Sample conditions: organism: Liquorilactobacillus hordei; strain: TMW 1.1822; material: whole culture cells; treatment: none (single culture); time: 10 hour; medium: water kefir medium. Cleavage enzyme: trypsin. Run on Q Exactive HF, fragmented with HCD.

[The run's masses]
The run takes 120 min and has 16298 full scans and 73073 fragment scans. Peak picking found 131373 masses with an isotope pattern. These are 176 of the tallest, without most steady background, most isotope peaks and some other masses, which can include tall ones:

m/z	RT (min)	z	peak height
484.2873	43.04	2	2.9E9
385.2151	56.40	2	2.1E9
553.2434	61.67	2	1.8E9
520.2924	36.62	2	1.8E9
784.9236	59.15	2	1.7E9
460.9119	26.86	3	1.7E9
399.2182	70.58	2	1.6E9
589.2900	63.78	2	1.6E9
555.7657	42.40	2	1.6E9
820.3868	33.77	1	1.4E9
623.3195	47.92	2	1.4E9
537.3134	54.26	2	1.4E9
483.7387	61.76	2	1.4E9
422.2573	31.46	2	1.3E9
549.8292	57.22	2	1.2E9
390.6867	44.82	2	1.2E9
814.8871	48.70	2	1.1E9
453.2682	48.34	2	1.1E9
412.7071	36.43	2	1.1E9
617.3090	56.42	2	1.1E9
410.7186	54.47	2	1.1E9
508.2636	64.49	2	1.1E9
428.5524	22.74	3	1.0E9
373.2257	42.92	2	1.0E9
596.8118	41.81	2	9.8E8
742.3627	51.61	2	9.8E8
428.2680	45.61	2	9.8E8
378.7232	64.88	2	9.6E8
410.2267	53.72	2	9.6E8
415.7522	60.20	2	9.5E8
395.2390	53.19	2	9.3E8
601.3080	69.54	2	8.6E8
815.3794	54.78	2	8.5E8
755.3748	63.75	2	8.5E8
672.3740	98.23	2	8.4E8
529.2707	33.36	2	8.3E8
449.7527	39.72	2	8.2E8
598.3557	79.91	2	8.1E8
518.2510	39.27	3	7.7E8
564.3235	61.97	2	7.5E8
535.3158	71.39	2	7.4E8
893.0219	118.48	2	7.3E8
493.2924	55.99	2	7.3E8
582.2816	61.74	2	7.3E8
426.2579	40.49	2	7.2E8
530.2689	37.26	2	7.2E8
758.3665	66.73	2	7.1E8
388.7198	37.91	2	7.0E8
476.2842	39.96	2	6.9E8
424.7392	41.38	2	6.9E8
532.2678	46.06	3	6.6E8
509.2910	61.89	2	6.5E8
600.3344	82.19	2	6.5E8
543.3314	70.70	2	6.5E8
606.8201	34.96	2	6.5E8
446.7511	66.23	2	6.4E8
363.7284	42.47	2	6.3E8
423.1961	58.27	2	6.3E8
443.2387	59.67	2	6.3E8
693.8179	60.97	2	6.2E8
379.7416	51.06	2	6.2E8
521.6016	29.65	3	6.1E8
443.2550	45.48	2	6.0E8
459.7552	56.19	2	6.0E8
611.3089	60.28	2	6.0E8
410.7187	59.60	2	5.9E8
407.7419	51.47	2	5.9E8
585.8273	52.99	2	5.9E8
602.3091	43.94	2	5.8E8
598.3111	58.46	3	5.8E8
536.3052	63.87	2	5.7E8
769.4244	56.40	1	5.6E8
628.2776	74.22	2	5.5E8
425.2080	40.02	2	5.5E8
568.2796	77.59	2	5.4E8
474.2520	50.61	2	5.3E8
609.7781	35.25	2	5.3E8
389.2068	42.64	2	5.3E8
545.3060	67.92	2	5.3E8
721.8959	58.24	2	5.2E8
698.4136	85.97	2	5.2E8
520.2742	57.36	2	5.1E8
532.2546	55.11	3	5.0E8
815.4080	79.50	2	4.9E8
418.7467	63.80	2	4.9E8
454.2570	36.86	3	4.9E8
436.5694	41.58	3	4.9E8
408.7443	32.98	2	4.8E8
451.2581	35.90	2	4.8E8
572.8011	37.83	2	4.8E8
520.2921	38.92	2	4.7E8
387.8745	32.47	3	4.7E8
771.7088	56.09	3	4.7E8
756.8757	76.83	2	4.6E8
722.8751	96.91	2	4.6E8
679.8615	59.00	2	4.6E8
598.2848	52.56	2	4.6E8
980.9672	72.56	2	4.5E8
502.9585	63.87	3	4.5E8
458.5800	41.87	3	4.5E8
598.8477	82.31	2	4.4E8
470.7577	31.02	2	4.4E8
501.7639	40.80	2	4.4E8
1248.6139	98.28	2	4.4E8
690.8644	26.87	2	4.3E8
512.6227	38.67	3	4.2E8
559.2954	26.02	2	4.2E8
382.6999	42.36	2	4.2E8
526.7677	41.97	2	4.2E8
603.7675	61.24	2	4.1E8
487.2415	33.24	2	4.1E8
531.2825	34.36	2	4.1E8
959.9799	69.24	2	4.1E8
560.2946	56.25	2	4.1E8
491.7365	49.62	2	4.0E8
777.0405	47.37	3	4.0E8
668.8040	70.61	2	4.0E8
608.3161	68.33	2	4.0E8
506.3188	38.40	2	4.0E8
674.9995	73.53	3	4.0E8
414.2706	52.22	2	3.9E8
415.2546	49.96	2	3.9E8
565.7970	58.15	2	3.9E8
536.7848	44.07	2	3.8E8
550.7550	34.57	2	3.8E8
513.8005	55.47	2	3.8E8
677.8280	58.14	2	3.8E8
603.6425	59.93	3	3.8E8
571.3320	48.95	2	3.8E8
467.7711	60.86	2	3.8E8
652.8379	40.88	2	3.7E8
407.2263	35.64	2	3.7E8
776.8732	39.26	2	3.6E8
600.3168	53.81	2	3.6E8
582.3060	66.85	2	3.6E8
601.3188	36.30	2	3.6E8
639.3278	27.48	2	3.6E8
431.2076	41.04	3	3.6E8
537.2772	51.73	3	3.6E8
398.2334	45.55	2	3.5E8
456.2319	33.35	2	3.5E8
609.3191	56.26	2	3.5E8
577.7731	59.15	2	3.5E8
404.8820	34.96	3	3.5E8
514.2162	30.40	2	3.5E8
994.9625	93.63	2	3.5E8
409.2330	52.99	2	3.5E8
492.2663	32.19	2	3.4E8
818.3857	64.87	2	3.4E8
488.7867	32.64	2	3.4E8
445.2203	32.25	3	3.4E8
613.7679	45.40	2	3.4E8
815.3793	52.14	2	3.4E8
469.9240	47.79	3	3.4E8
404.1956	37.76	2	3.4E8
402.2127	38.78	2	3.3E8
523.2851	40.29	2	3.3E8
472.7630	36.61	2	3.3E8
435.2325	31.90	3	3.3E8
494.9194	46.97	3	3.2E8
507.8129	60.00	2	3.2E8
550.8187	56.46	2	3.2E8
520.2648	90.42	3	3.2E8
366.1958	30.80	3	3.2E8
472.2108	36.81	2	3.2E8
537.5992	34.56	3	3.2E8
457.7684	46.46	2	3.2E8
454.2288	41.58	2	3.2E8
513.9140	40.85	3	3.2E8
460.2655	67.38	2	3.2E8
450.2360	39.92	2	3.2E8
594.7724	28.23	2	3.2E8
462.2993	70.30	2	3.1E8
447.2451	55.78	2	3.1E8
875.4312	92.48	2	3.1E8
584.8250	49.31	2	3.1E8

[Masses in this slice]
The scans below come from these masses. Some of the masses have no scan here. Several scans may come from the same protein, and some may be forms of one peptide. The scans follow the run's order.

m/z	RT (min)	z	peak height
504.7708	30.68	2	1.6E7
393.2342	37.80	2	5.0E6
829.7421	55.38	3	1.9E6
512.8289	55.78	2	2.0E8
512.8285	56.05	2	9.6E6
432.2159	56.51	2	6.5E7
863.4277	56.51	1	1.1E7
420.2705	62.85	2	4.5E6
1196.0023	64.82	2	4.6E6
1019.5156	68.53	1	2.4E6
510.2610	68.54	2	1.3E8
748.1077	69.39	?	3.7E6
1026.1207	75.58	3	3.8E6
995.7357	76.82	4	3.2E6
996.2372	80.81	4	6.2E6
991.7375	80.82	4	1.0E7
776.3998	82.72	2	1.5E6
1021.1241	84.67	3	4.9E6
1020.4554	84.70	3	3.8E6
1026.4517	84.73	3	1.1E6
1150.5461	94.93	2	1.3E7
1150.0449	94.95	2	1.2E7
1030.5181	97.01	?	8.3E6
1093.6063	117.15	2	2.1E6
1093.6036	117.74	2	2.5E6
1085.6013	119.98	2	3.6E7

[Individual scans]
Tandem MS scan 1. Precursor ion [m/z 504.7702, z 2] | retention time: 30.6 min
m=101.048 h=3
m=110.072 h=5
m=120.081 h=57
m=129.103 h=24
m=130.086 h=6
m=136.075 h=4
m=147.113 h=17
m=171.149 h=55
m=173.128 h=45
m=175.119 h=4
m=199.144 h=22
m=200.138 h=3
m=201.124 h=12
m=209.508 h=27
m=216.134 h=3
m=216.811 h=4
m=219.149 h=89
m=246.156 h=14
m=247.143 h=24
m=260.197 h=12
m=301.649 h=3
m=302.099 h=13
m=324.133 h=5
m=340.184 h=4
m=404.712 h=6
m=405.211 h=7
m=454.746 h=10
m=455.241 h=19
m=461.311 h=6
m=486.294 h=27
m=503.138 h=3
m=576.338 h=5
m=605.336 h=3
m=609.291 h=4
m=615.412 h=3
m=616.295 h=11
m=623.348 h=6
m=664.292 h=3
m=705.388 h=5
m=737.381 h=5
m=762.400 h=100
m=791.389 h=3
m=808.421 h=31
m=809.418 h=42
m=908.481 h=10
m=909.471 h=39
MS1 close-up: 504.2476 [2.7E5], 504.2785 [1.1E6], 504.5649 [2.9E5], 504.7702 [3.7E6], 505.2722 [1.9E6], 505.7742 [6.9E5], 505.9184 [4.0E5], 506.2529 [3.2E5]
Top hit: VFGEDSKVK
Conf.: very likely, 95%
Other contenders: none
Peak labels: 147.11 -> y1, 461.31 -> y4, 576.34 -> y5, 705.39 -> y6, 762.40 -> y7, 909.47 -> y8, 455.24 -> y8++, 247.14 -> b2, 129.10 -> y1-H2O, 130.09 -> y1-NH3, 219.15 -> a2, 216.13 -> int(SK), 302.10 -> int(GED), 120.08 -> immonium F

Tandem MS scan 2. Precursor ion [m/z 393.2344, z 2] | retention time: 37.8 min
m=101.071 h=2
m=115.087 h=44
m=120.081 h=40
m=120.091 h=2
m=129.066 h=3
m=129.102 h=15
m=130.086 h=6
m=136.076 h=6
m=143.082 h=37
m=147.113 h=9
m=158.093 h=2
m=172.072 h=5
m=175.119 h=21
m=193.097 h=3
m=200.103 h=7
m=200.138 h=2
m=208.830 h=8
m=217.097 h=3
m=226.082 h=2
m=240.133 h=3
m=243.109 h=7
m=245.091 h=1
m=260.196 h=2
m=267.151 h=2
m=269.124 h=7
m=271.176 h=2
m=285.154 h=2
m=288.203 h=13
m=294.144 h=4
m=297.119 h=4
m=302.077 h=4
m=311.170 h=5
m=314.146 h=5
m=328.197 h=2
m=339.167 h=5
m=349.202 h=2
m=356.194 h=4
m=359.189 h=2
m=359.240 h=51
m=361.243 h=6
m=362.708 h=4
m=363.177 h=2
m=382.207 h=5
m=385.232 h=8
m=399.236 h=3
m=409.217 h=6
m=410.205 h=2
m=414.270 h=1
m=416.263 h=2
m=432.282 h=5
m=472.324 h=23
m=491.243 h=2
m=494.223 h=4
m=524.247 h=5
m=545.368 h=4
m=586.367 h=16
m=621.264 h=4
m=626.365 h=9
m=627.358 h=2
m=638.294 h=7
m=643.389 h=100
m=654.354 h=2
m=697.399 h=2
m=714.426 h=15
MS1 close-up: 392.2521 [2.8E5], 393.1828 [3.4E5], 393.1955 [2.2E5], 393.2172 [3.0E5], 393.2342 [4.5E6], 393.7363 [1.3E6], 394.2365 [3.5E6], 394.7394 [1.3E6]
Top hit: AAGNIALR
Conf.: near certain, 99%
Other contenders: none
Peak labels: 175.12 -> y1, 288.20 -> y2, 359.24 -> y3, 472.32 -> y4, 586.37 -> y5, 643.39 -> y6, 714.43 -> y7, 143.08 -> b2, 200.10 -> b3, 314.15 -> b4, 158.09 -> y1-NH3, 271.18 -> y2-NH3, 626.37 -> y6-NH3, 697.40 -> y7-NH3, 349.20 -> y7-NH3++, 297.12 -> b4-NH3, 409.22 -> b5-H2O, 410.21 -> b5-NH3, 115.09 -> a2, 101.07 -> int(AG-CO), 129.07 -> int(AG), 172.07 -> int(GN), 243.11 -> int(AGN), 285.15 -> int(GNI), 356.19 -> int(AGNI)

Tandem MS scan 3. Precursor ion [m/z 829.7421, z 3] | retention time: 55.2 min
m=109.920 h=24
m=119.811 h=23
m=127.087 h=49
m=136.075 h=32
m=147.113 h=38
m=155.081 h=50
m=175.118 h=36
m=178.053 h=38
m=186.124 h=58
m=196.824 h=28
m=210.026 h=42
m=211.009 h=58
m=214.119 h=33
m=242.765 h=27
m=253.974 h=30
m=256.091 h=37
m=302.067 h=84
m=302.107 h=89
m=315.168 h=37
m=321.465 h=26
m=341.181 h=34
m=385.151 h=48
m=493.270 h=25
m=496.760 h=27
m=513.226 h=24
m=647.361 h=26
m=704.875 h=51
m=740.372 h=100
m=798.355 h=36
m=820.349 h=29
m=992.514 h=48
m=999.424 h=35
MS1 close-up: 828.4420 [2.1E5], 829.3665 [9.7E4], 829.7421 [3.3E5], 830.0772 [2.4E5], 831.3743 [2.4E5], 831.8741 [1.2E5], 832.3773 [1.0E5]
Top hit: none found

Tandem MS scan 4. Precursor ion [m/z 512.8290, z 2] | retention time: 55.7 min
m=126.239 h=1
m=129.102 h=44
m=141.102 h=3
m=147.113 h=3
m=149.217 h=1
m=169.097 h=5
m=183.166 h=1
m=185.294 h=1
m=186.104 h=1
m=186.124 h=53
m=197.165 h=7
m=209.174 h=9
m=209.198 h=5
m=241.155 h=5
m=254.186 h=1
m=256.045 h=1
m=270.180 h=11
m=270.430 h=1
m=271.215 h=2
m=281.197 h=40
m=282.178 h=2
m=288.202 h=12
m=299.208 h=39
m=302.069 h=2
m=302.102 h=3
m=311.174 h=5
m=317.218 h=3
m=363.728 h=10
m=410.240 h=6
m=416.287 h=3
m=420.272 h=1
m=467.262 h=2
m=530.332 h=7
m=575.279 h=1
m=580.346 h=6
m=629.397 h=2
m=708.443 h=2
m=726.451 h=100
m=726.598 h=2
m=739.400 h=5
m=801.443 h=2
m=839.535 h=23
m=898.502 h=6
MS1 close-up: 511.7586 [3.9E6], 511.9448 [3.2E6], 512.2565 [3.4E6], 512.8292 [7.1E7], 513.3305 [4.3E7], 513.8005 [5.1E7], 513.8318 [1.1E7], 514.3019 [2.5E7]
Top hit: GKLPVNVGLK
Conf.: near certain, 99%
Other contenders: none
Peak labels: 147.11 -> y1, 317.22 -> y3, 416.29 -> y4, 530.33 -> y5, 629.40 -> y6, 726.45 -> y7, 363.73 -> y7++, 839.54 -> y8, 420.27 -> y8++, 186.12 -> b2, 299.21 -> b3, 708.44 -> b7, 129.10 -> y1-H2O, 169.10 -> b2-NH3, 281.20 -> b3-H2O, 282.18 -> b3-NH3, 271.22 -> a3, 270.18 -> int(VGL), 311.17 -> int(PVN), 410.24 -> int(PVNV), 467.26 -> int(PVNVG), 580.35 -> int(PVNVGL)

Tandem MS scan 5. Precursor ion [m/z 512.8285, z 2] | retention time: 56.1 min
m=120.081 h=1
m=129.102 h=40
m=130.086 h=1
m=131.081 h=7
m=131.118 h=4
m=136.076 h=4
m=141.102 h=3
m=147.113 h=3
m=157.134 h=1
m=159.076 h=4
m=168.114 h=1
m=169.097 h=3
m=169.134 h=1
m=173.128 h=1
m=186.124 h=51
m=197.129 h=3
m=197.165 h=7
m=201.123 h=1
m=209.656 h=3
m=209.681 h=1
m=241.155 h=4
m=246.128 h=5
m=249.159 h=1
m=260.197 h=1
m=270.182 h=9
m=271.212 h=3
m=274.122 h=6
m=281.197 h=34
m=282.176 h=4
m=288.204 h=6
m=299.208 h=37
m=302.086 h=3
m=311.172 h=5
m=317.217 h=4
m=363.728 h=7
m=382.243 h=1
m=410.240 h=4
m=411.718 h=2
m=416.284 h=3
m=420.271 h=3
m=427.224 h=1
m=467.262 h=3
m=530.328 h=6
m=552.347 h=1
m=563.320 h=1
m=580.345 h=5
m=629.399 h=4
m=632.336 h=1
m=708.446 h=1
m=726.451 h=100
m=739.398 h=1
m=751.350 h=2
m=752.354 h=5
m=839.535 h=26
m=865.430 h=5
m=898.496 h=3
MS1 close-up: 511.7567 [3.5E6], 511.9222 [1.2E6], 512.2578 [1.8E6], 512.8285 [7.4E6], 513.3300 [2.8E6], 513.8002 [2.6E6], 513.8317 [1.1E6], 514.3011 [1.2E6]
The same precursor as scan 4 and at about the same time. Shared peaks include scan 4's y3, y4, y5, y6, y7, y7++, y8 and y8++.
Top hit: GKLPVNVGLK
Conf.: near certain, 99%
Other contenders: none
Peak labels: 147.11 -> y1, 260.20 -> y2, 317.22 -> y3, 416.28 -> y4, 530.33 -> y5, 629.40 -> y6, 726.45 -> y7, 363.73 -> y7++, 839.54 -> y8, 420.27 -> y8++, 186.12 -> b2, 299.21 -> b3, 708.45 -> b7, 129.10 -> y1-H2O, 130.09 -> y1-NH3, 168.11 -> b2-H2O, 169.10 -> b2-NH3, 281.20 -> b3-H2O, 271.21 -> a3, 169.13 -> int(PV-CO), 197.13 -> int(PV), 270.18 -> int(VGL), 311.17 -> int(PVN), 410.24 -> int(PVNV), 467.26 -> int(PVNVG), 580.35 -> int(PVNVGL)

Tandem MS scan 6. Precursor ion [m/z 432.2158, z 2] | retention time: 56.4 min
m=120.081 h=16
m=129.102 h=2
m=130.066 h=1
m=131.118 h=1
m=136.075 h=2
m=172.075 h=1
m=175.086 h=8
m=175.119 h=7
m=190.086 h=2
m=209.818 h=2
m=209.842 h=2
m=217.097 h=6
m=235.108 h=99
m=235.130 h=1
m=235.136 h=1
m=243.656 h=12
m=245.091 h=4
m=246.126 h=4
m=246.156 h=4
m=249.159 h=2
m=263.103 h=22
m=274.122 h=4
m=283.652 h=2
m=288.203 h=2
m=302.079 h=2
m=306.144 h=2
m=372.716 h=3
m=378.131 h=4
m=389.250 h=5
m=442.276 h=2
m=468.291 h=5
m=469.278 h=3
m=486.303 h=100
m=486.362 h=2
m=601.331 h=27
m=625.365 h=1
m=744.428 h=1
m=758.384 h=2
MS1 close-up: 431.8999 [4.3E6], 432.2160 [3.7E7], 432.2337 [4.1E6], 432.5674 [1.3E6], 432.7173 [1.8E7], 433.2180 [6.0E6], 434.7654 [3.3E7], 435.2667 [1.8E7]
Top hit: DFDPTLR
Conf.: near certain, 99%
Other contenders: none
Peak labels: 175.12 -> y1, 288.20 -> y2, 389.25 -> y3, 486.30 -> y4, 243.66 -> y4++, 601.33 -> y5, 263.10 -> b2, 378.13 -> b3, 468.29 -> y4-H2O, 469.28 -> y4-NH3, 245.09 -> b2-H2O, 235.11 -> a2, 120.08 -> immonium F

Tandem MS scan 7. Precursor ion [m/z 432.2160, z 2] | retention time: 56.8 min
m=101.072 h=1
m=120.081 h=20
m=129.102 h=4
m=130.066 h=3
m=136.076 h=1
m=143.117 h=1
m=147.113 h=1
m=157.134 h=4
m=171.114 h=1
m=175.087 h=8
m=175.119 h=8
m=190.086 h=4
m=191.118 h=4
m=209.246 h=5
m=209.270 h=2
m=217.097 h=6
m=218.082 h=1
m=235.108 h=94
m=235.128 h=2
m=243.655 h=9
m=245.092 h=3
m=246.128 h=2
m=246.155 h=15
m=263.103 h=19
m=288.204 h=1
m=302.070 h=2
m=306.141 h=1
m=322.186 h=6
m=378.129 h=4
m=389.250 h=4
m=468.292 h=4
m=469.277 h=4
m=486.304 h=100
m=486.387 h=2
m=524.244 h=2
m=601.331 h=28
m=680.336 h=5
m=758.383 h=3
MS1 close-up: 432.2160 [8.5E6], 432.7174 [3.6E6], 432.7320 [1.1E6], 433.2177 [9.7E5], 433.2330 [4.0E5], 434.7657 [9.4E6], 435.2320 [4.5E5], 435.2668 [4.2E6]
The same precursor as scan 6 and at about the same time. The peaks in common include scan 6's b2, b3, y1, y2, y3, y4, y4++ and y5.
Top hit: DFDPTLR
Conf.: near certain, 99%
Other contenders: none
Peak labels: 175.12 -> y1, 288.20 -> y2, 389.25 -> y3, 486.30 -> y4, 243.66 -> y4++, 601.33 -> y5, 263.10 -> b2, 378.13 -> b3, 468.29 -> y4-H2O, 469.28 -> y4-NH3, 245.09 -> b2-H2O, 235.11 -> a2, 120.08 -> immonium F

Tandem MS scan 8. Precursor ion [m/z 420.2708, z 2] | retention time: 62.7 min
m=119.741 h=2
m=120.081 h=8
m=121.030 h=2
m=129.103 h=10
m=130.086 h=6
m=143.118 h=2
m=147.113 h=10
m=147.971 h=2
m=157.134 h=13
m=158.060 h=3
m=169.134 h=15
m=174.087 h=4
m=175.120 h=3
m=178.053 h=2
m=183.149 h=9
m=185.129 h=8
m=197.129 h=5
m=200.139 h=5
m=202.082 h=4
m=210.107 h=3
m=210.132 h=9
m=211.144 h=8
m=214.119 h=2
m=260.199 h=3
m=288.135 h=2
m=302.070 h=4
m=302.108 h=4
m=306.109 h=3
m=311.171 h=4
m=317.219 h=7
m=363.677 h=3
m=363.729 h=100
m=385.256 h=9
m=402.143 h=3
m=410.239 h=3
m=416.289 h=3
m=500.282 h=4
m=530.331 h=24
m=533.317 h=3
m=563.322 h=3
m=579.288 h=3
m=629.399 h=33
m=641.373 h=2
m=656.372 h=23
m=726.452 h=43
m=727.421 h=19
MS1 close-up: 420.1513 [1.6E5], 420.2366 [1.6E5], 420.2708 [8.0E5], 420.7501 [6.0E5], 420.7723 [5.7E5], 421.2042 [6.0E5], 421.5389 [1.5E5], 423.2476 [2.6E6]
Relative to scan 5, this peptide measures about 185.12 Da lighter. Recurring here: that scan's y1, y2, y3, y4, y5, y6, y7 and y7++.
Top hit: LPVNVGLK
Conf.: near certain, 99%
Other contenders: none
Peak labels: 147.11 -> y1, 260.20 -> y2, 317.22 -> y3, 416.29 -> y4, 530.33 -> y5, 629.40 -> y6, 726.45 -> y7, 363.73 -> y7++, 211.14 -> b2, 129.10 -> y1-H2O, 130.09 -> y1-NH3, 563.32 -> b6-NH3, 183.15 -> a2, 169.13 -> int(PV-CO), 197.13 -> int(PV), 214.12 -> int(VN), 311.17 -> int(PVN), 410.24 -> int(PVNV)

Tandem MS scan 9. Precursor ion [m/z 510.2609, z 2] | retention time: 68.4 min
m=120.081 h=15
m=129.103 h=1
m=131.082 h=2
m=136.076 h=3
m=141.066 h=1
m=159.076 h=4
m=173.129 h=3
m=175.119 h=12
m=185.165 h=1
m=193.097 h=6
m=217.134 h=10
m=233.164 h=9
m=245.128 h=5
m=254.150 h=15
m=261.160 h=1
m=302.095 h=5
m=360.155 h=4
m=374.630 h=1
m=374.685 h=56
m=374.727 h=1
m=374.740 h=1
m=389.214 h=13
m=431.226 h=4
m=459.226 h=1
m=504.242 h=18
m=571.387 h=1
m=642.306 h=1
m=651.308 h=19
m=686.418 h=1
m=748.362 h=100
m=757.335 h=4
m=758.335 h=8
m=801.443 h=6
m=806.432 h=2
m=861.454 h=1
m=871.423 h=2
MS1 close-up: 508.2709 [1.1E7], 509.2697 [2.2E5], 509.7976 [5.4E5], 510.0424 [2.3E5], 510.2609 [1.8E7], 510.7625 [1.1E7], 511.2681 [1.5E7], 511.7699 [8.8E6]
Top hit: ASIPFDVDR
Conf.: near certain, 99%
Other contenders: none
Peak labels: 175.12 -> y1, 389.21 -> y3, 504.24 -> y4, 651.31 -> y5, 748.36 -> y6, 374.69 -> y6++, 861.45 -> y7, 431.23 -> y7++, 159.08 -> b2, 141.07 -> b2-H2O, 254.15 -> b3-H2O, 131.08 -> a2, 217.13 -> int(PF-CO), 245.13 -> int(PF), 360.16 -> int(PFD), 459.23 -> int(PFDV), 120.08 -> immonium F

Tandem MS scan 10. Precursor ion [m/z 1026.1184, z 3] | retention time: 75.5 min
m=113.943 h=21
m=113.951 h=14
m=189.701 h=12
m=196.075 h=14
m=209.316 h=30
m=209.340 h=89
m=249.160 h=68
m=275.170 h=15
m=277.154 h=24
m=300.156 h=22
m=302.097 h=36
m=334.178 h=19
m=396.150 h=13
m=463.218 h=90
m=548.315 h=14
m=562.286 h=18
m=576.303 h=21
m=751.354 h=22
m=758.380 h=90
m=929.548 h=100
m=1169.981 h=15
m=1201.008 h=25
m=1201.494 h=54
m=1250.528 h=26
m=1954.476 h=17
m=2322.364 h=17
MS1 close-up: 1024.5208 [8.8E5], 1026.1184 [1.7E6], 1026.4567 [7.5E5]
Top hit: IYGEIVGYGSTC(+57.02)DAFHM(+15.99)TSPDPTGEGAAR via the M+1 peak
Conf.: toss-up, 60%
Other contenders: something else [toss-up, 40%]
Peak labels: 758.38 -> y8, 1201.01 -> y23++, 1250.53 -> y24++, 277.15 -> b2, 334.18 -> b3, 463.22 -> b4, 576.30 -> b5, 249.16 -> a2, 300.16 -> int(GEI)

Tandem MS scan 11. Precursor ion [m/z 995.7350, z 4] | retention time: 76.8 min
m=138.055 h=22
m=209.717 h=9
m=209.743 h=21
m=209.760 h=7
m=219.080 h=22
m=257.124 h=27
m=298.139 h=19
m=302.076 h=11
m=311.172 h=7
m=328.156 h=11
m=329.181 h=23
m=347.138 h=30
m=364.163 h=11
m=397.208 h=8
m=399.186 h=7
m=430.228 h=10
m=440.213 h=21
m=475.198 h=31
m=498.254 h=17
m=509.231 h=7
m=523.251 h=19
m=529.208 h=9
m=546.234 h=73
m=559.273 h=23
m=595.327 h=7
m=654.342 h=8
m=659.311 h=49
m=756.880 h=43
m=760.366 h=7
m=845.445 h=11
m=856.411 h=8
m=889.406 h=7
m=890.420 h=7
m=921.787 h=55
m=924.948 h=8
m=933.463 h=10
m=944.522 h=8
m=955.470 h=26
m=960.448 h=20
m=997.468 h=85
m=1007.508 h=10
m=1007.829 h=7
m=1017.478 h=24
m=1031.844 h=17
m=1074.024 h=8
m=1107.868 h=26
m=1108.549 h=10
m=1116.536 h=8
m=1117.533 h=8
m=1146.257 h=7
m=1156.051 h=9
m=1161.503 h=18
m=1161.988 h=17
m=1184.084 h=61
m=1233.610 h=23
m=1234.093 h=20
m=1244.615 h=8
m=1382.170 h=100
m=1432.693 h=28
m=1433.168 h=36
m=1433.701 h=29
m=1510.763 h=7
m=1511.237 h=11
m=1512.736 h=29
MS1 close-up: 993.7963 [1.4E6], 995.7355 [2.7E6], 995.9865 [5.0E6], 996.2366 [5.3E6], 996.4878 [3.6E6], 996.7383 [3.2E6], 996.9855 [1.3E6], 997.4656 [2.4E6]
Top hit: AM(+15.99)QQAITEAGVTPEAVGYINAHGTATHANDVGESVAINR
Conf.: near certain, 99%
Other contenders: none
Peak labels: 845.45 -> y8, 944.52 -> y9, 1244.62 -> y12, 856.41 -> y17++, 924.95 -> y18++, 1074.02 -> y21++, 1184.08 -> y23++, 1233.61 -> y24++, 1382.17 -> y27++, 921.79 -> y27+++, 1432.69 -> y28++, 955.47 -> y28+++, 1510.76 -> y30++, 1007.51 -> y30+++, 219.08 -> b2, 347.14 -> b3, 475.20 -> b4, 546.23 -> b5, 659.31 -> b6, 760.37 -> b7, 889.41 -> b8, 960.45 -> b9, 1017.48 -> b10, 1116.54 -> b11, 1107.87 -> b33+++, 529.21 -> b5-NH3, 257.12 -> int(QQ), 298.14 -> int(PEA), 329.18 -> int(AGVT), 397.21 -> int(PEAV), 399.19 -> int(TPEA), 1117.53 -> b11 iso1

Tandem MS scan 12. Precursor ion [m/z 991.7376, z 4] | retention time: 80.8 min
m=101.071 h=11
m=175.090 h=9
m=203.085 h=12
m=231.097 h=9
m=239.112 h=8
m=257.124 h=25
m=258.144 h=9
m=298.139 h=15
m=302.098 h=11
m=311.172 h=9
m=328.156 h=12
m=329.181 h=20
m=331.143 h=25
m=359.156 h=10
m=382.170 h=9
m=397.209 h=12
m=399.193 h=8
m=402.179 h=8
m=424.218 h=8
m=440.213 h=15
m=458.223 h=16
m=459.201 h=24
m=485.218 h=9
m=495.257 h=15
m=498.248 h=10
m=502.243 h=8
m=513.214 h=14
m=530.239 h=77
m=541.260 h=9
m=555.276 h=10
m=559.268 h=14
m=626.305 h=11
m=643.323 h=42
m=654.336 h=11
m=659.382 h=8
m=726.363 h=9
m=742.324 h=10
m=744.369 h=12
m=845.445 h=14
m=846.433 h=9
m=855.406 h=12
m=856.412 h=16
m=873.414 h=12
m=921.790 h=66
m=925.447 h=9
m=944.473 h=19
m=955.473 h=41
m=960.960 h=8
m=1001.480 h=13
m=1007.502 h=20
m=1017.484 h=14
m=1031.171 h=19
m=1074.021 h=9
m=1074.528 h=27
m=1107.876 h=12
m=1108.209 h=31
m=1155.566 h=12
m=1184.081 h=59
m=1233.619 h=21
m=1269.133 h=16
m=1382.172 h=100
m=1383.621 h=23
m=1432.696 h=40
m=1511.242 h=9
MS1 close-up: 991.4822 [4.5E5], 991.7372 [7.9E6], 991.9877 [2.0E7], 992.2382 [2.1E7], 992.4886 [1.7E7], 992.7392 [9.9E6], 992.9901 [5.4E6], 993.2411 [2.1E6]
Compared with scan 11, the neutral mass is about 15.99 Da lighter. The peaks in common include scan 11's y21++, y23++, y24++, y27++, y27+++, y28++, y28+++ and y30+++. Moved by the same mass: that scan's b2 to 203.09, b3 to 331.14, b4 to 459.20, b5 to 530.24, b6 to 643.32.
Top hit: AMQQAITEAGVTPEAVGYINAHGTATHANDVGESVAINR
Conf.: near certain, 99%
Other contenders: none
Peak labels: 659.38 -> y6, 845.45 -> y8, 856.41 -> y17++, 1017.48 -> y20++, 1074.02 -> y21++, 1184.08 -> y23++, 1233.62 -> y24++, 1269.13 -> y25++, 846.43 -> y25+++, 1382.17 -> y27++, 921.79 -> y27+++, 1432.70 -> y28++, 955.47 -> y28+++, 1007.50 -> y30+++, 1031.17 -> y31+++, 1107.88 -> y33+++, 203.09 -> b2, 331.14 -> b3, 459.20 -> b4, 530.24 -> b5, 643.32 -> b6, 744.37 -> b7, 873.41 -> b8, 1001.48 -> b10, 1155.57 -> b23++, 513.21 -> b5-NH3, 626.31 -> b6-NH3, 726.36 -> b7-H2O, 855.41 -> b8-H2O, 175.09 -> a2, 502.24 -> a5, 231.10 -> int(TE), 239.11 -> int(TH), 257.12 -> int(QQ), 258.14 -> int(GVT), 298.14 -> int(PEA), 329.18 -> int(AGVT), 359.16 -> int(TEAG), 397.21 -> int(PEAV), 101.07 -> immonium Q, 1108.21 -> y33+++ iso1

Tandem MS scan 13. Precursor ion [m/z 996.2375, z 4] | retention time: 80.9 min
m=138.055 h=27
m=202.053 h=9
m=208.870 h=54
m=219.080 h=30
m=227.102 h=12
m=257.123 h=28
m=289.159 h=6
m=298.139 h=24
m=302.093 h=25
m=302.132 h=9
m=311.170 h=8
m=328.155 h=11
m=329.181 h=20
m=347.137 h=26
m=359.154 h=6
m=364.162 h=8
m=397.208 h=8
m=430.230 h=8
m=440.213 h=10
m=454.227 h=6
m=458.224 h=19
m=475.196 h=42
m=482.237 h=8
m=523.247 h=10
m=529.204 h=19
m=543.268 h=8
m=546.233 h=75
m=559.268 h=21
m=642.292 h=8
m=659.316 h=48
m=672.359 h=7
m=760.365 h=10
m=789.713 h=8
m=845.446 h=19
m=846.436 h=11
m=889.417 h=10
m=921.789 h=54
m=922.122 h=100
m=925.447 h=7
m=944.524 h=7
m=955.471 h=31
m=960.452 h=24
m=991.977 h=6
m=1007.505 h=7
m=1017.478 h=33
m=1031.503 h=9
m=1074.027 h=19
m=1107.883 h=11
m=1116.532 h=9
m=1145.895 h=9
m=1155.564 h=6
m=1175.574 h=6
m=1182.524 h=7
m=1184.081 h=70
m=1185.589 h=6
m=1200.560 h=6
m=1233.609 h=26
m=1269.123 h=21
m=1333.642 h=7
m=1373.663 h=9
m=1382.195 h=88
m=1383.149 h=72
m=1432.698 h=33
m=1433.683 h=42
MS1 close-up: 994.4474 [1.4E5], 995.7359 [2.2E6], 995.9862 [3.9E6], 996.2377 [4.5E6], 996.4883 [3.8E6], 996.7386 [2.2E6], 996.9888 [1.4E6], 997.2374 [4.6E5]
Top hit: AM(+15.99)QQAITEAGVTPEAVGYINAHGTATHANDVGESVAINR via the M+2 peak
Conf.: near certain, 99%
Other contenders: none
Peak labels: 289.16 -> y2, 845.45 -> y8, 944.52 -> y9, 1074.03 -> y21++, 1155.56 -> y22++, 1184.08 -> y23++, 789.71 -> y23+++, 1233.61 -> y24++, 1269.12 -> y25++, 846.44 -> y25+++, 1333.64 -> y26++, 1382.20 -> y27++, 921.79 -> y27+++, 1432.70 -> y28++, 955.47 -> y28+++, 1007.51 -> y30+++, 1107.88 -> y33+++, 219.08 -> b2, 347.14 -> b3, 475.20 -> b4, 546.23 -> b5, 659.32 -> b6, 760.37 -> b7, 889.42 -> b8, 960.45 -> b9, 1017.48 -> b10, 1116.53 -> b11, 1175.57 -> y23-NH3++, 1373.66 -> y27-NH3++, 482.24 -> b5-CH4SO, 529.20 -> b5-NH3, 642.29 -> b6-NH3, 1200.56 -> b12-NH3, 227.10 -> int(PE), 257.12 -> int(QQ), 298.14 -> int(PEA), 302.13 -> int(TEA), 329.18 -> int(AGVT), 359.15 -> int(TEAG), 397.21 -> int(PEAV), 454.23 -> int(PEAVG), 922.12 -> y27+++ iso1

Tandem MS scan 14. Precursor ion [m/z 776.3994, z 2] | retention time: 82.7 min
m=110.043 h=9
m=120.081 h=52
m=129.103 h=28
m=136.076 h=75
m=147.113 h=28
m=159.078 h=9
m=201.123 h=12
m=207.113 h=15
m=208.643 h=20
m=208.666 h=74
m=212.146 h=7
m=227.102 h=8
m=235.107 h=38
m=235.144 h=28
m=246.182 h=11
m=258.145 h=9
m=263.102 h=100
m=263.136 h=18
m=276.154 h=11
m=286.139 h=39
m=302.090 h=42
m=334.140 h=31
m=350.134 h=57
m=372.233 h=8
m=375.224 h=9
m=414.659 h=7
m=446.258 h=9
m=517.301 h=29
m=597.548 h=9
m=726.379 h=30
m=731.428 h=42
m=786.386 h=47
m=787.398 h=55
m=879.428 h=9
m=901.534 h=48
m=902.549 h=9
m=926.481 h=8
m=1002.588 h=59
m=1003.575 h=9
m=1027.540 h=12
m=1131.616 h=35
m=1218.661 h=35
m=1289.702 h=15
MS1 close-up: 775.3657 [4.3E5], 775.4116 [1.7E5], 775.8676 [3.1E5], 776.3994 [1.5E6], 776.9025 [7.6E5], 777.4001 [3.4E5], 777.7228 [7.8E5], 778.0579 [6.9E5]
Top hit: FDASETGITIAAEVK
Conf.: near certain, 99%
Other contenders: none
Peak labels: 147.11 -> y1, 246.18 -> y2, 375.22 -> y3, 446.26 -> y4, 517.30 -> y5, 731.43 -> y7, 901.53 -> y9, 1002.59 -> y10, 1131.62 -> y11, 1218.66 -> y12, 1289.70 -> y13, 263.10 -> b2, 334.14 -> b3, 129.10 -> y1-H2O, 235.11 -> a2, 159.08 -> int(AS), 120.08 -> immonium F

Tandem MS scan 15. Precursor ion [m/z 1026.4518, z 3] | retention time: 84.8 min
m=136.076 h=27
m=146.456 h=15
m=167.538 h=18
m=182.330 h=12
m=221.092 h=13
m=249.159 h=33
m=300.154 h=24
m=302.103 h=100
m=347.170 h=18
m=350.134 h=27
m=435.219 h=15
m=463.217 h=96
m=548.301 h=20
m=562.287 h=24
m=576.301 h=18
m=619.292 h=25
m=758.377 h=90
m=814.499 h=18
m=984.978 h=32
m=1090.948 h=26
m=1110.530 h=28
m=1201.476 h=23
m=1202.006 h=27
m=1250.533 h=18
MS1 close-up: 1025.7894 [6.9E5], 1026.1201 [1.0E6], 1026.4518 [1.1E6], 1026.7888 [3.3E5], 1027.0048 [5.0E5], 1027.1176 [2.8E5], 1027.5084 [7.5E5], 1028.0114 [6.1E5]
Top hit: IYGEIVGYGSTC(+57.02)DAFHM(+15.99)TSPDPTGEGAAR via the M+2 peak
Conf.: toss-up, 60%
Other contenders: something else [toss-up, 40%]
Peak labels: 758.38 -> y8, 1090.95 -> y21++, 1250.53 -> y24++, 463.22 -> b4, 576.30 -> b5, 249.16 -> a2, 435.22 -> a4, 221.09 -> int(YG), 300.15 -> int(GEI), 350.13 -> int(YGE), 136.08 -> immonium Y

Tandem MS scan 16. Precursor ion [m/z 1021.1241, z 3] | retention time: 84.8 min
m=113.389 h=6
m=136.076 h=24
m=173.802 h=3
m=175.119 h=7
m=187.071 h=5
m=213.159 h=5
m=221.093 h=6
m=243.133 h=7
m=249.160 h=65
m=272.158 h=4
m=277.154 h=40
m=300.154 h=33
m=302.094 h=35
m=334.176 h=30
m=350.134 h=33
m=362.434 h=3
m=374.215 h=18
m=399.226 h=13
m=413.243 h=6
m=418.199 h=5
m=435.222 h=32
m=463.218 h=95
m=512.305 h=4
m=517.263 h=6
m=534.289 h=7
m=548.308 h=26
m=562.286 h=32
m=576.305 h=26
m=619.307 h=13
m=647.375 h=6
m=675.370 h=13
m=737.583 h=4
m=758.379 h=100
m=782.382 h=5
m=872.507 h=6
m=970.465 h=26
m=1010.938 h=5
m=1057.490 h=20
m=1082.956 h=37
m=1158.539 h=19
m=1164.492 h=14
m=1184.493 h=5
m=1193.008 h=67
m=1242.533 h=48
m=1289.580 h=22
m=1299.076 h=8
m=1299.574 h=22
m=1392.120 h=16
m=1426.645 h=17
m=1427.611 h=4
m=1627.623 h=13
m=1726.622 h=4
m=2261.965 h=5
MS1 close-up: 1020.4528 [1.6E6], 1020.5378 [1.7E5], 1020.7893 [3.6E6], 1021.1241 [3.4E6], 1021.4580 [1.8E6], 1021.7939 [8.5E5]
Top hit: IYGEIVGYGSTC(+57.02)DAFHMTSPDPTGEGAAR via the M+2 peak
Conf.: near certain, 99%
Other contenders: none
Peak labels: 175.12 -> y1, 374.22 -> y4, 758.38 -> y8, 970.47 -> y10, 1057.49 -> y11, 1158.54 -> y12, 1289.58 -> y13, 1426.65 -> y14, 1010.94 -> y19++, 1082.96 -> y21++, 1164.49 -> y22++, 1193.01 -> y23++, 1242.53 -> y24++, 1299.08 -> y25++, 1392.12 -> y27++, 277.15 -> b2, 334.18 -> b3, 463.22 -> b4, 576.31 -> b5, 675.37 -> b6, 1184.49 -> y23-NH3++, 249.16 -> a2, 435.22 -> a4, 548.31 -> a5, 647.38 -> a6, 187.07 -> int(GE), 213.16 -> int(IV), 221.09 -> int(YG), 243.13 -> int(EI), 300.15 -> int(GEI), 350.13 -> int(YGE), 399.23 -> int(GEIV), 136.08 -> immonium Y, 1299.57 -> y25++ iso1

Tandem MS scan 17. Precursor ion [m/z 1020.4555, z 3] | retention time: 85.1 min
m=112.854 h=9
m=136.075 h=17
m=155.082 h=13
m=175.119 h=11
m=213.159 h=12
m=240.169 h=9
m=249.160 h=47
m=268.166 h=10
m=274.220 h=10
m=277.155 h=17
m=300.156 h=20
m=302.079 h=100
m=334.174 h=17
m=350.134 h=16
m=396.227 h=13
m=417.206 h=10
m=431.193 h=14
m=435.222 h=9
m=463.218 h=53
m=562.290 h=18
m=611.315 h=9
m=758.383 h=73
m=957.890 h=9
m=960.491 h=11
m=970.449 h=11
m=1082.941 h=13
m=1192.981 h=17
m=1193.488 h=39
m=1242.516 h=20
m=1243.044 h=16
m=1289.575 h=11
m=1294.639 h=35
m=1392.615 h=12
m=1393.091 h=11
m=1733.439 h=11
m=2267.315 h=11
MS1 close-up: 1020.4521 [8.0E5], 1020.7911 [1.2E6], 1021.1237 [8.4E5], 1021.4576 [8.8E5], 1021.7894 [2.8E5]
Top hit: IYGEIVGYGSTC(+57.02)DAFHMTSPDPTGEGAAR
Conf.: very likely, 90%
Other contenders: none
Peak labels: 175.12 -> y1, 758.38 -> y8, 970.45 -> y10, 1289.58 -> y13, 1082.94 -> y21++, 1192.98 -> y23++, 1242.52 -> y24++, 277.16 -> b2, 334.17 -> b3, 463.22 -> b4, 249.16 -> a2, 435.22 -> a4, 213.16 -> int(IV), 300.16 -> int(GEI), 350.13 -> int(YGE), 136.08 -> immonium Y, 1193.49 -> y23++ iso1

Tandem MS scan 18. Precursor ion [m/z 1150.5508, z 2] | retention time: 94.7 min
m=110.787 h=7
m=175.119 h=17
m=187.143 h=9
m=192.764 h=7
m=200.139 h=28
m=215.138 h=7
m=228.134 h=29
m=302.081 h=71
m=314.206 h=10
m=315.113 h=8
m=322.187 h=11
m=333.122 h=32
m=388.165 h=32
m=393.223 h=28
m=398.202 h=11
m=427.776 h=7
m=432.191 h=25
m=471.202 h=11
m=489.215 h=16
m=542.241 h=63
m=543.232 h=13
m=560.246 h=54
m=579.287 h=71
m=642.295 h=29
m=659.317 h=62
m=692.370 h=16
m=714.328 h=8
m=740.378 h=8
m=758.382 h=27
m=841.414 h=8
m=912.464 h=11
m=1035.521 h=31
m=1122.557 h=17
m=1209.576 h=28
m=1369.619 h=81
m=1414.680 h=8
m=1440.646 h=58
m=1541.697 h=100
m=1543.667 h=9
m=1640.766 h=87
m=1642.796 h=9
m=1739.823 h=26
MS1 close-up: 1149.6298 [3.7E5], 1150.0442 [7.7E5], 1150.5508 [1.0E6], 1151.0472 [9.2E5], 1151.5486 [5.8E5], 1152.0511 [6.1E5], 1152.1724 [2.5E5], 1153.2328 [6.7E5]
Top hit: NIC(+57.02)TAVVTAC(+57.02)SSGTNAIGEAFR via the M+1 peak
Conf.: near certain, 99%
Other contenders: none
Peak labels: 175.12 -> y1, 322.19 -> y2, 393.22 -> y3, 579.29 -> y5, 692.37 -> y6, 1035.52 -> y10, 1122.56 -> y11, 1209.58 -> y12, 1369.62 -> y13, 1440.65 -> y14, 1541.70 -> y15, 1640.77 -> y16, 1739.82 -> y17, 228.13 -> b2, 388.17 -> b3, 489.22 -> b4, 560.25 -> b5, 659.32 -> b6, 758.38 -> b7, 471.20 -> b4-H2O, 542.24 -> b5-H2O, 642.30 -> b6-NH3, 740.38 -> b7-H2O, 841.41 -> b8-H2O, 912.46 -> b9-H2O, 200.14 -> a2, 315.11 -> int(C(+57.02)TA-H2O), 333.12 -> int(C(+57.02)TA), 432.19 -> int(C(+57.02)TAV)

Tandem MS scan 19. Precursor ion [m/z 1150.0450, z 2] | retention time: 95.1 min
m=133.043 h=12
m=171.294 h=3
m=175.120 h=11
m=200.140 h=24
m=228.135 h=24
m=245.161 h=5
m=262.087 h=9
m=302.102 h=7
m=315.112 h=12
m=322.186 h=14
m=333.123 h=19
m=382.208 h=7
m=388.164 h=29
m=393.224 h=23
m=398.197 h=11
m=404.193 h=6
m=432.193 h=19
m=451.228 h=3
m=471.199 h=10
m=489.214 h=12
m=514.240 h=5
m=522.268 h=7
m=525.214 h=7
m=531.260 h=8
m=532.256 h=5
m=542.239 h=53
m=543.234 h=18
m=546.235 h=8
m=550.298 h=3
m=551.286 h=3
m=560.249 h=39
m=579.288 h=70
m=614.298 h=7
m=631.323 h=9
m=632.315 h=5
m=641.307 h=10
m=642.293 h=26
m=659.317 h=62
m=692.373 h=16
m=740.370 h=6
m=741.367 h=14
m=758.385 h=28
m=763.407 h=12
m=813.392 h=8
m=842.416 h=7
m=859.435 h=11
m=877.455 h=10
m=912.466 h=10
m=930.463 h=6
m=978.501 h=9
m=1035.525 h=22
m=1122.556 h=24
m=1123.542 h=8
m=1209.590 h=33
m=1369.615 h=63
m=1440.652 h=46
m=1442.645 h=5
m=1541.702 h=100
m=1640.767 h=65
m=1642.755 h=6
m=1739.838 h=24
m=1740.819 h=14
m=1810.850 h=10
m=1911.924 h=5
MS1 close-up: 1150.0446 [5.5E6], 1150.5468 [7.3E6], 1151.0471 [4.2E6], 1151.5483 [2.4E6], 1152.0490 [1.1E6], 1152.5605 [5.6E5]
Top hit: NIC(+57.02)TAVVTAC(+57.02)SSGTNAIGEAFR
Conf.: near certain, 99%
Other contenders: none
Peak labels: 175.12 -> y1, 322.19 -> y2, 393.22 -> y3, 522.27 -> y4, 579.29 -> y5, 692.37 -> y6, 763.41 -> y7, 877.46 -> y8, 978.50 -> y9, 1035.53 -> y10, 1122.56 -> y11, 1209.59 -> y12, 1369.62 -> y13, 1440.65 -> y14, 1541.70 -> y15, 1640.77 -> y16, 1739.84 -> y17, 1911.92 -> y19, 228.14 -> b2, 388.16 -> b3, 489.21 -> b4, 560.25 -> b5, 659.32 -> b6, 758.39 -> b7, 859.44 -> b8, 930.46 -> b9, 471.20 -> b4-H2O, 542.24 -> b5-H2O, 641.31 -> b6-H2O, 642.29 -> b6-NH3, 740.37 -> b7-H2O, 741.37 -> b7-NH3, 842.42 -> b8-NH3, 912.47 -> b9-H2O, 200.14 -> a2, 532.26 -> a5, 631.32 -> a6, 262.09 -> int(C(+57.02)T), 315.11 -> int(C(+57.02)TA-H2O), 333.12 -> int(C(+57.02)TA), 432.19 -> int(C(+57.02)TAV), 133.04 -> immonium C(cam)

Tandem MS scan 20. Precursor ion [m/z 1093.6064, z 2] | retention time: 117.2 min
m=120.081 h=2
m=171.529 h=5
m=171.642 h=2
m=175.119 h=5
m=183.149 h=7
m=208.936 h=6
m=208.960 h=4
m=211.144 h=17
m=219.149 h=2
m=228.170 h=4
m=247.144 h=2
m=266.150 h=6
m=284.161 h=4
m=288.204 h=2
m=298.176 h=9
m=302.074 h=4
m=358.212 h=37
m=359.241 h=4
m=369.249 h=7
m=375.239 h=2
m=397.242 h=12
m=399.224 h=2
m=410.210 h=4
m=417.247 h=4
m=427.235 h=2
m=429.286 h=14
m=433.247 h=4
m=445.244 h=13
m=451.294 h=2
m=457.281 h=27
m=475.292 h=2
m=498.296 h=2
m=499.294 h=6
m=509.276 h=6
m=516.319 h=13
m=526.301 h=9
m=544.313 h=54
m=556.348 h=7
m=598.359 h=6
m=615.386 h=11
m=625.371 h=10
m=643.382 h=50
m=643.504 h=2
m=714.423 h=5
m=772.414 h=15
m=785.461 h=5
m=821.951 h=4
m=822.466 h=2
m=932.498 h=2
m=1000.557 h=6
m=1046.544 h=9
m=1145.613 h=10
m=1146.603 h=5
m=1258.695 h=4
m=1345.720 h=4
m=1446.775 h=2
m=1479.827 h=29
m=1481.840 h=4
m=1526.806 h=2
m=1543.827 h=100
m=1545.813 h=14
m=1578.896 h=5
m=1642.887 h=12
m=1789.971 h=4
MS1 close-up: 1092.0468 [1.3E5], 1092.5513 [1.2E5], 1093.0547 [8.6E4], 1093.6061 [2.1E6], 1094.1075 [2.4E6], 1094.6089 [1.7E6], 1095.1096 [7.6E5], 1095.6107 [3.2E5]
Relative to scan 2, the neutral mass is about 1400.74 Da heavier. The peaks in common include scan 2's y1, y2, y3 and y7. Moved by the same mass: that scan's b2 to 1543.83 (b15 here).
Top hit: VSPLFVPTSIVNM(+15.99)AAGNIALR
Conf.: near certain, 99%
Other contenders: none
Peak labels: 175.12 -> y1, 288.20 -> y2, 359.24 -> y3, 714.42 -> y7, 785.46 -> y8, 932.50 -> y9, 1046.54 -> y10, 1145.61 -> y11, 1258.70 -> y12, 1345.72 -> y13, 1446.78 -> y14, 772.41 -> y15++, 1642.89 -> y16, 821.95 -> y16++, 1789.97 -> y17, 1000.56 -> y19++, 284.16 -> b3, 397.24 -> b4, 544.31 -> b5, 643.38 -> b6, 1543.83 -> b15, 1479.83 -> y15-CH4SO, 1578.90 -> y16-CH4SO, 266.15 -> b3-H2O, 526.30 -> b5-H2O, 625.37 -> b6-H2O, 1526.81 -> b15-NH3, 369.25 -> a4, 516.32 -> a5, 615.39 -> a6, 183.15 -> int(PL-CO), 211.14 -> int(PL), 219.15 -> int(FV-CO), 247.14 -> int(FV), 298.18 -> int(SPL), 358.21 -> int(PLF), 399.22 -> int(PTSI), 445.24 -> int(SPLF), 457.28 -> int(PLFV), 498.30 -> int(PTSIV), 120.08 -> immonium F

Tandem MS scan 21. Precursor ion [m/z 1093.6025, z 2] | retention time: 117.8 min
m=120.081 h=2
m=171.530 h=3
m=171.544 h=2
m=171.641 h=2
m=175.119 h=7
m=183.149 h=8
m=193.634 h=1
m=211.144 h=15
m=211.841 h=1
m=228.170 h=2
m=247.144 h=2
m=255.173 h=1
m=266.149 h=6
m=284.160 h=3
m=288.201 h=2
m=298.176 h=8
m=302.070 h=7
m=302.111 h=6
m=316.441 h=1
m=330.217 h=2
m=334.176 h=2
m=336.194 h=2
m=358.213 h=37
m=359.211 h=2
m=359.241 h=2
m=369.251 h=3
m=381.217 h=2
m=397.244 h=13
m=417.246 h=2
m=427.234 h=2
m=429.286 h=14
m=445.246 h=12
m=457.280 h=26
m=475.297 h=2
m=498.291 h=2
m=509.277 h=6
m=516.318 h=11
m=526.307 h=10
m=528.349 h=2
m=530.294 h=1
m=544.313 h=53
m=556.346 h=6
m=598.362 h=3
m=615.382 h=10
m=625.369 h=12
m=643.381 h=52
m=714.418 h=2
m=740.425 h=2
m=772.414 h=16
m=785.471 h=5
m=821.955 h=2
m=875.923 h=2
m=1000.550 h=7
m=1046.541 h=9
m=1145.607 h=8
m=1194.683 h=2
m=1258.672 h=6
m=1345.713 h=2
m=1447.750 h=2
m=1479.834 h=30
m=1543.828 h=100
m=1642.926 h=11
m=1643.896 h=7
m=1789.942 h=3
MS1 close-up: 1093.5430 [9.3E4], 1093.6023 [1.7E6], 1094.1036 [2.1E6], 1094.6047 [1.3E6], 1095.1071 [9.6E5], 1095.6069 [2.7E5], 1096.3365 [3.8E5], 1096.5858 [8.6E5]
The same precursor as scan 20. Shared peaks include scan 20's y10, y11, y12, y13, y15++, y16++, y17 and y19++.
Top hit: VSPLFVPTSIVNM(+15.99)AAGNIALR
Conf.: near certain, 99%
Other contenders: none
Peak labels: 175.12 -> y1, 288.20 -> y2, 359.24 -> y3, 714.42 -> y7, 785.47 -> y8, 1046.54 -> y10, 1145.61 -> y11, 1258.67 -> y12, 1345.71 -> y13, 772.41 -> y15++, 1642.93 -> y16, 821.96 -> y16++, 1789.94 -> y17, 1000.55 -> y19++, 284.16 -> b3, 397.24 -> b4, 544.31 -> b5, 643.38 -> b6, 740.43 -> b7, 1543.83 -> b15, 1479.83 -> y15-CH4SO, 266.15 -> b3-H2O, 526.31 -> b5-H2O, 625.37 -> b6-H2O, 369.25 -> a4, 516.32 -> a5, 615.38 -> a6, 183.15 -> int(PL-CO), 211.14 -> int(PL), 247.14 -> int(FV), 298.18 -> int(SPL), 358.21 -> int(PLF), 445.25 -> int(SPLF), 457.28 -> int(PLFV), 498.29 -> int(PTSIV), 120.08 -> immonium F

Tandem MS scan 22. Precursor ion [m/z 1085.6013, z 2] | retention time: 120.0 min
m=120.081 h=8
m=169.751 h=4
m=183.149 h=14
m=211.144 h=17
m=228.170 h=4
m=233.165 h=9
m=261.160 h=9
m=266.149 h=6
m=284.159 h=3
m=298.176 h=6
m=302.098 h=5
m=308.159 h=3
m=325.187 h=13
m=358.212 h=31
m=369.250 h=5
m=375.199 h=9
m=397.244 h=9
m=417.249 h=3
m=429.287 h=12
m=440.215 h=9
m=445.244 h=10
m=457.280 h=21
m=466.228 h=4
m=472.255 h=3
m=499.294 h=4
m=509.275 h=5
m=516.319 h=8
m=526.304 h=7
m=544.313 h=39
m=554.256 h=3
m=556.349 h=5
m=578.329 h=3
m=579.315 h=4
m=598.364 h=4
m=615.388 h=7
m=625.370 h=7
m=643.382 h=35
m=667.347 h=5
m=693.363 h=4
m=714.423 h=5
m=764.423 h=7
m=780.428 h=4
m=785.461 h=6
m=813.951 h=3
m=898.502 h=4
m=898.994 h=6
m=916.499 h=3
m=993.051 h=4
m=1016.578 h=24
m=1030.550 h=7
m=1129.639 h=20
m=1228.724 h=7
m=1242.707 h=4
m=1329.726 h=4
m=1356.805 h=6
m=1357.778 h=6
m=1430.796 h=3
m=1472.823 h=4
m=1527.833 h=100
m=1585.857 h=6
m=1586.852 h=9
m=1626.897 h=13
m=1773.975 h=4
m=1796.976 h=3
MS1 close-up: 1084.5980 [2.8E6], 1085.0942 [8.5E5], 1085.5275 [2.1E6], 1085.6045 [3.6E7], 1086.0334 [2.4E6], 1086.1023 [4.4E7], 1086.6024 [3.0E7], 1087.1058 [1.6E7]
Against scan 21, the neutral mass is about 16.00 Da lighter. The peaks in common include that scan's b3, b4, b5, b6, y7 and y8. Shifted by that mass, divided by the ion's charge: that scan's b15 to 1527.83, y10 to 1030.55, y13 to 1329.73, y15++ to 764.42, y16 to 1626.90.
Top hit: VSPLFVPTSIVNMAAGNIALR
Conf.: near certain, 99%
Other contenders: none
Peak labels: 714.42 -> y7, 785.46 -> y8, 916.50 -> y9, 1030.55 -> y10, 1242.71 -> y12, 1329.73 -> y13, 1430.80 -> y14, 764.42 -> y15++, 1626.90 -> y16, 813.95 -> y16++, 1773.98 -> y17, 284.16 -> b3, 397.24 -> b4, 544.31 -> b5, 643.38 -> b6, 1527.83 -> b15, 266.15 -> b3-H2O, 526.30 -> b5-H2O, 625.37 -> b6-H2O, 369.25 -> a4, 516.32 -> a5, 615.39 -> a6, 183.15 -> int(PL-CO), 211.14 -> int(PL), 233.17 -> int(LF-CO), 261.16 -> int(LF), 298.18 -> int(SPL), 358.21 -> int(PLF), 445.24 -> int(SPLF), 457.28 -> int(PLFV), 120.08 -> immonium F

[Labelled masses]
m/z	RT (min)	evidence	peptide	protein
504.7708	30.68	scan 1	VFGEDSKVK	3-oxoacyl-[acyl-carrier-protein] synthase 2 (A0A3S6QND6)
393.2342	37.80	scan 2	AAGNIALR	3-oxoacyl-[acyl-carrier-protein] synthase 2 (A0A3S6QND6)
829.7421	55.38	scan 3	no label	-
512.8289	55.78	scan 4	GKLPVNVGLK	3-oxoacyl-[acyl-carrier-protein] synthase 2 (A0A3S6QND6)
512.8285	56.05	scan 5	GKLPVNVGLK	3-oxoacyl-[acyl-carrier-protein] synthase 2 (A0A3S6QND6)
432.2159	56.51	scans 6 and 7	DFDPTLR	3-oxoacyl-[acyl-carrier-protein] synthase 2 (A0A3S6QND6)
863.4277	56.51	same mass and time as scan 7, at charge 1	DFDPTLR	3-oxoacyl-[acyl-carrier-protein] synthase 2 (A0A3S6QND6)
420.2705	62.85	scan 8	LPVNVGLK	3-oxoacyl-[acyl-carrier-protein] synthase 2 (A0A3S6QND6)
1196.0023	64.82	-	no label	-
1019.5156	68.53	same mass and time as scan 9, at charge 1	ASIPFDVDR	3-oxoacyl-[acyl-carrier-protein] synthase 2 (A0A3S6QND6)
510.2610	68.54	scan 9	ASIPFDVDR	3-oxoacyl-[acyl-carrier-protein] synthase 2 (A0A3S6QND6)
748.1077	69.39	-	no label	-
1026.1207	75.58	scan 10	IYGEIVGYGSTC(+57.02)DAFHM(+15.99)TSPDPTGEGAAR via the M+1 peak (uncertain)	3-oxoacyl-[acyl-carrier-protein] synthase 2 (A0A3S6QND6), if the peptide is right
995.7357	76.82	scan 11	AM(+15.99)QQAITEAGVTPEAVGYINAHGTATHANDVGESVAINR	3-oxoacyl-[acyl-carrier-protein] synthase 2 (A0A3S6QND6)
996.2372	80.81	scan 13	AM(+15.99)QQAITEAGVTPEAVGYINAHGTATHANDVGESVAINR via the M+2 peak	3-oxoacyl-[acyl-carrier-protein] synthase 2 (A0A3S6QND6)
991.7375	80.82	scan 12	AMQQAITEAGVTPEAVGYINAHGTATHANDVGESVAINR	3-oxoacyl-[acyl-carrier-protein] synthase 2 (A0A3S6QND6)
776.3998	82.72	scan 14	FDASETGITIAAEVK	3-oxoacyl-[acyl-carrier-protein] synthase 2 (A0A3S6QND6)
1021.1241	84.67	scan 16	IYGEIVGYGSTC(+57.02)DAFHMTSPDPTGEGAAR via the M+2 peak	3-oxoacyl-[acyl-carrier-protein] synthase 2 (A0A3S6QND6)
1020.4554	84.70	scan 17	IYGEIVGYGSTC(+57.02)DAFHMTSPDPTGEGAAR	3-oxoacyl-[acyl-carrier-protein] synthase 2 (A0A3S6QND6)
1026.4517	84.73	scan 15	IYGEIVGYGSTC(+57.02)DAFHM(+15.99)TSPDPTGEGAAR via the M+2 peak (uncertain)	3-oxoacyl-[acyl-carrier-protein] synthase 2 (A0A3S6QND6), if the peptide is right
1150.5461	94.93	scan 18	NIC(+57.02)TAVVTAC(+57.02)SSGTNAIGEAFR via the M+1 peak	3-oxoacyl-[acyl-carrier-protein] synthase 2 (A0A3S6QND6)
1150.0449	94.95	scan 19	NIC(+57.02)TAVVTAC(+57.02)SSGTNAIGEAFR	3-oxoacyl-[acyl-carrier-protein] synthase 2 (A0A3S6QND6)
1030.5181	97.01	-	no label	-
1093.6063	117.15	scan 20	VSPLFVPTSIVNM(+15.99)AAGNIALR	3-oxoacyl-[acyl-carrier-protein] synthase 2 (A0A3S6QND6)
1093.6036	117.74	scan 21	VSPLFVPTSIVNM(+15.99)AAGNIALR	3-oxoacyl-[acyl-carrier-protein] synthase 2 (A0A3S6QND6)
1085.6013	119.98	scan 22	VSPLFVPTSIVNMAAGNIALR	3-oxoacyl-[acyl-carrier-protein] synthase 2 (A0A3S6QND6)

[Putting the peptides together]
- Scans 1, 2, 4, 5, 6, 7, 8, 9, 11, 12, 13, 14, 16, 17, 18, 19, 20, 21 and 22: 11 peptides of 3-oxoacyl-[acyl-carrier-protein] synthase 2 (BSQ49_03615, A0A3S6QND6, Liquorilactobacillus hordei). These scans cover residues 39-60, 128-148, 153-174, 216-224, 251-327 and 357-366 of its 411 residues. Scans 10 and 15 may belong here too.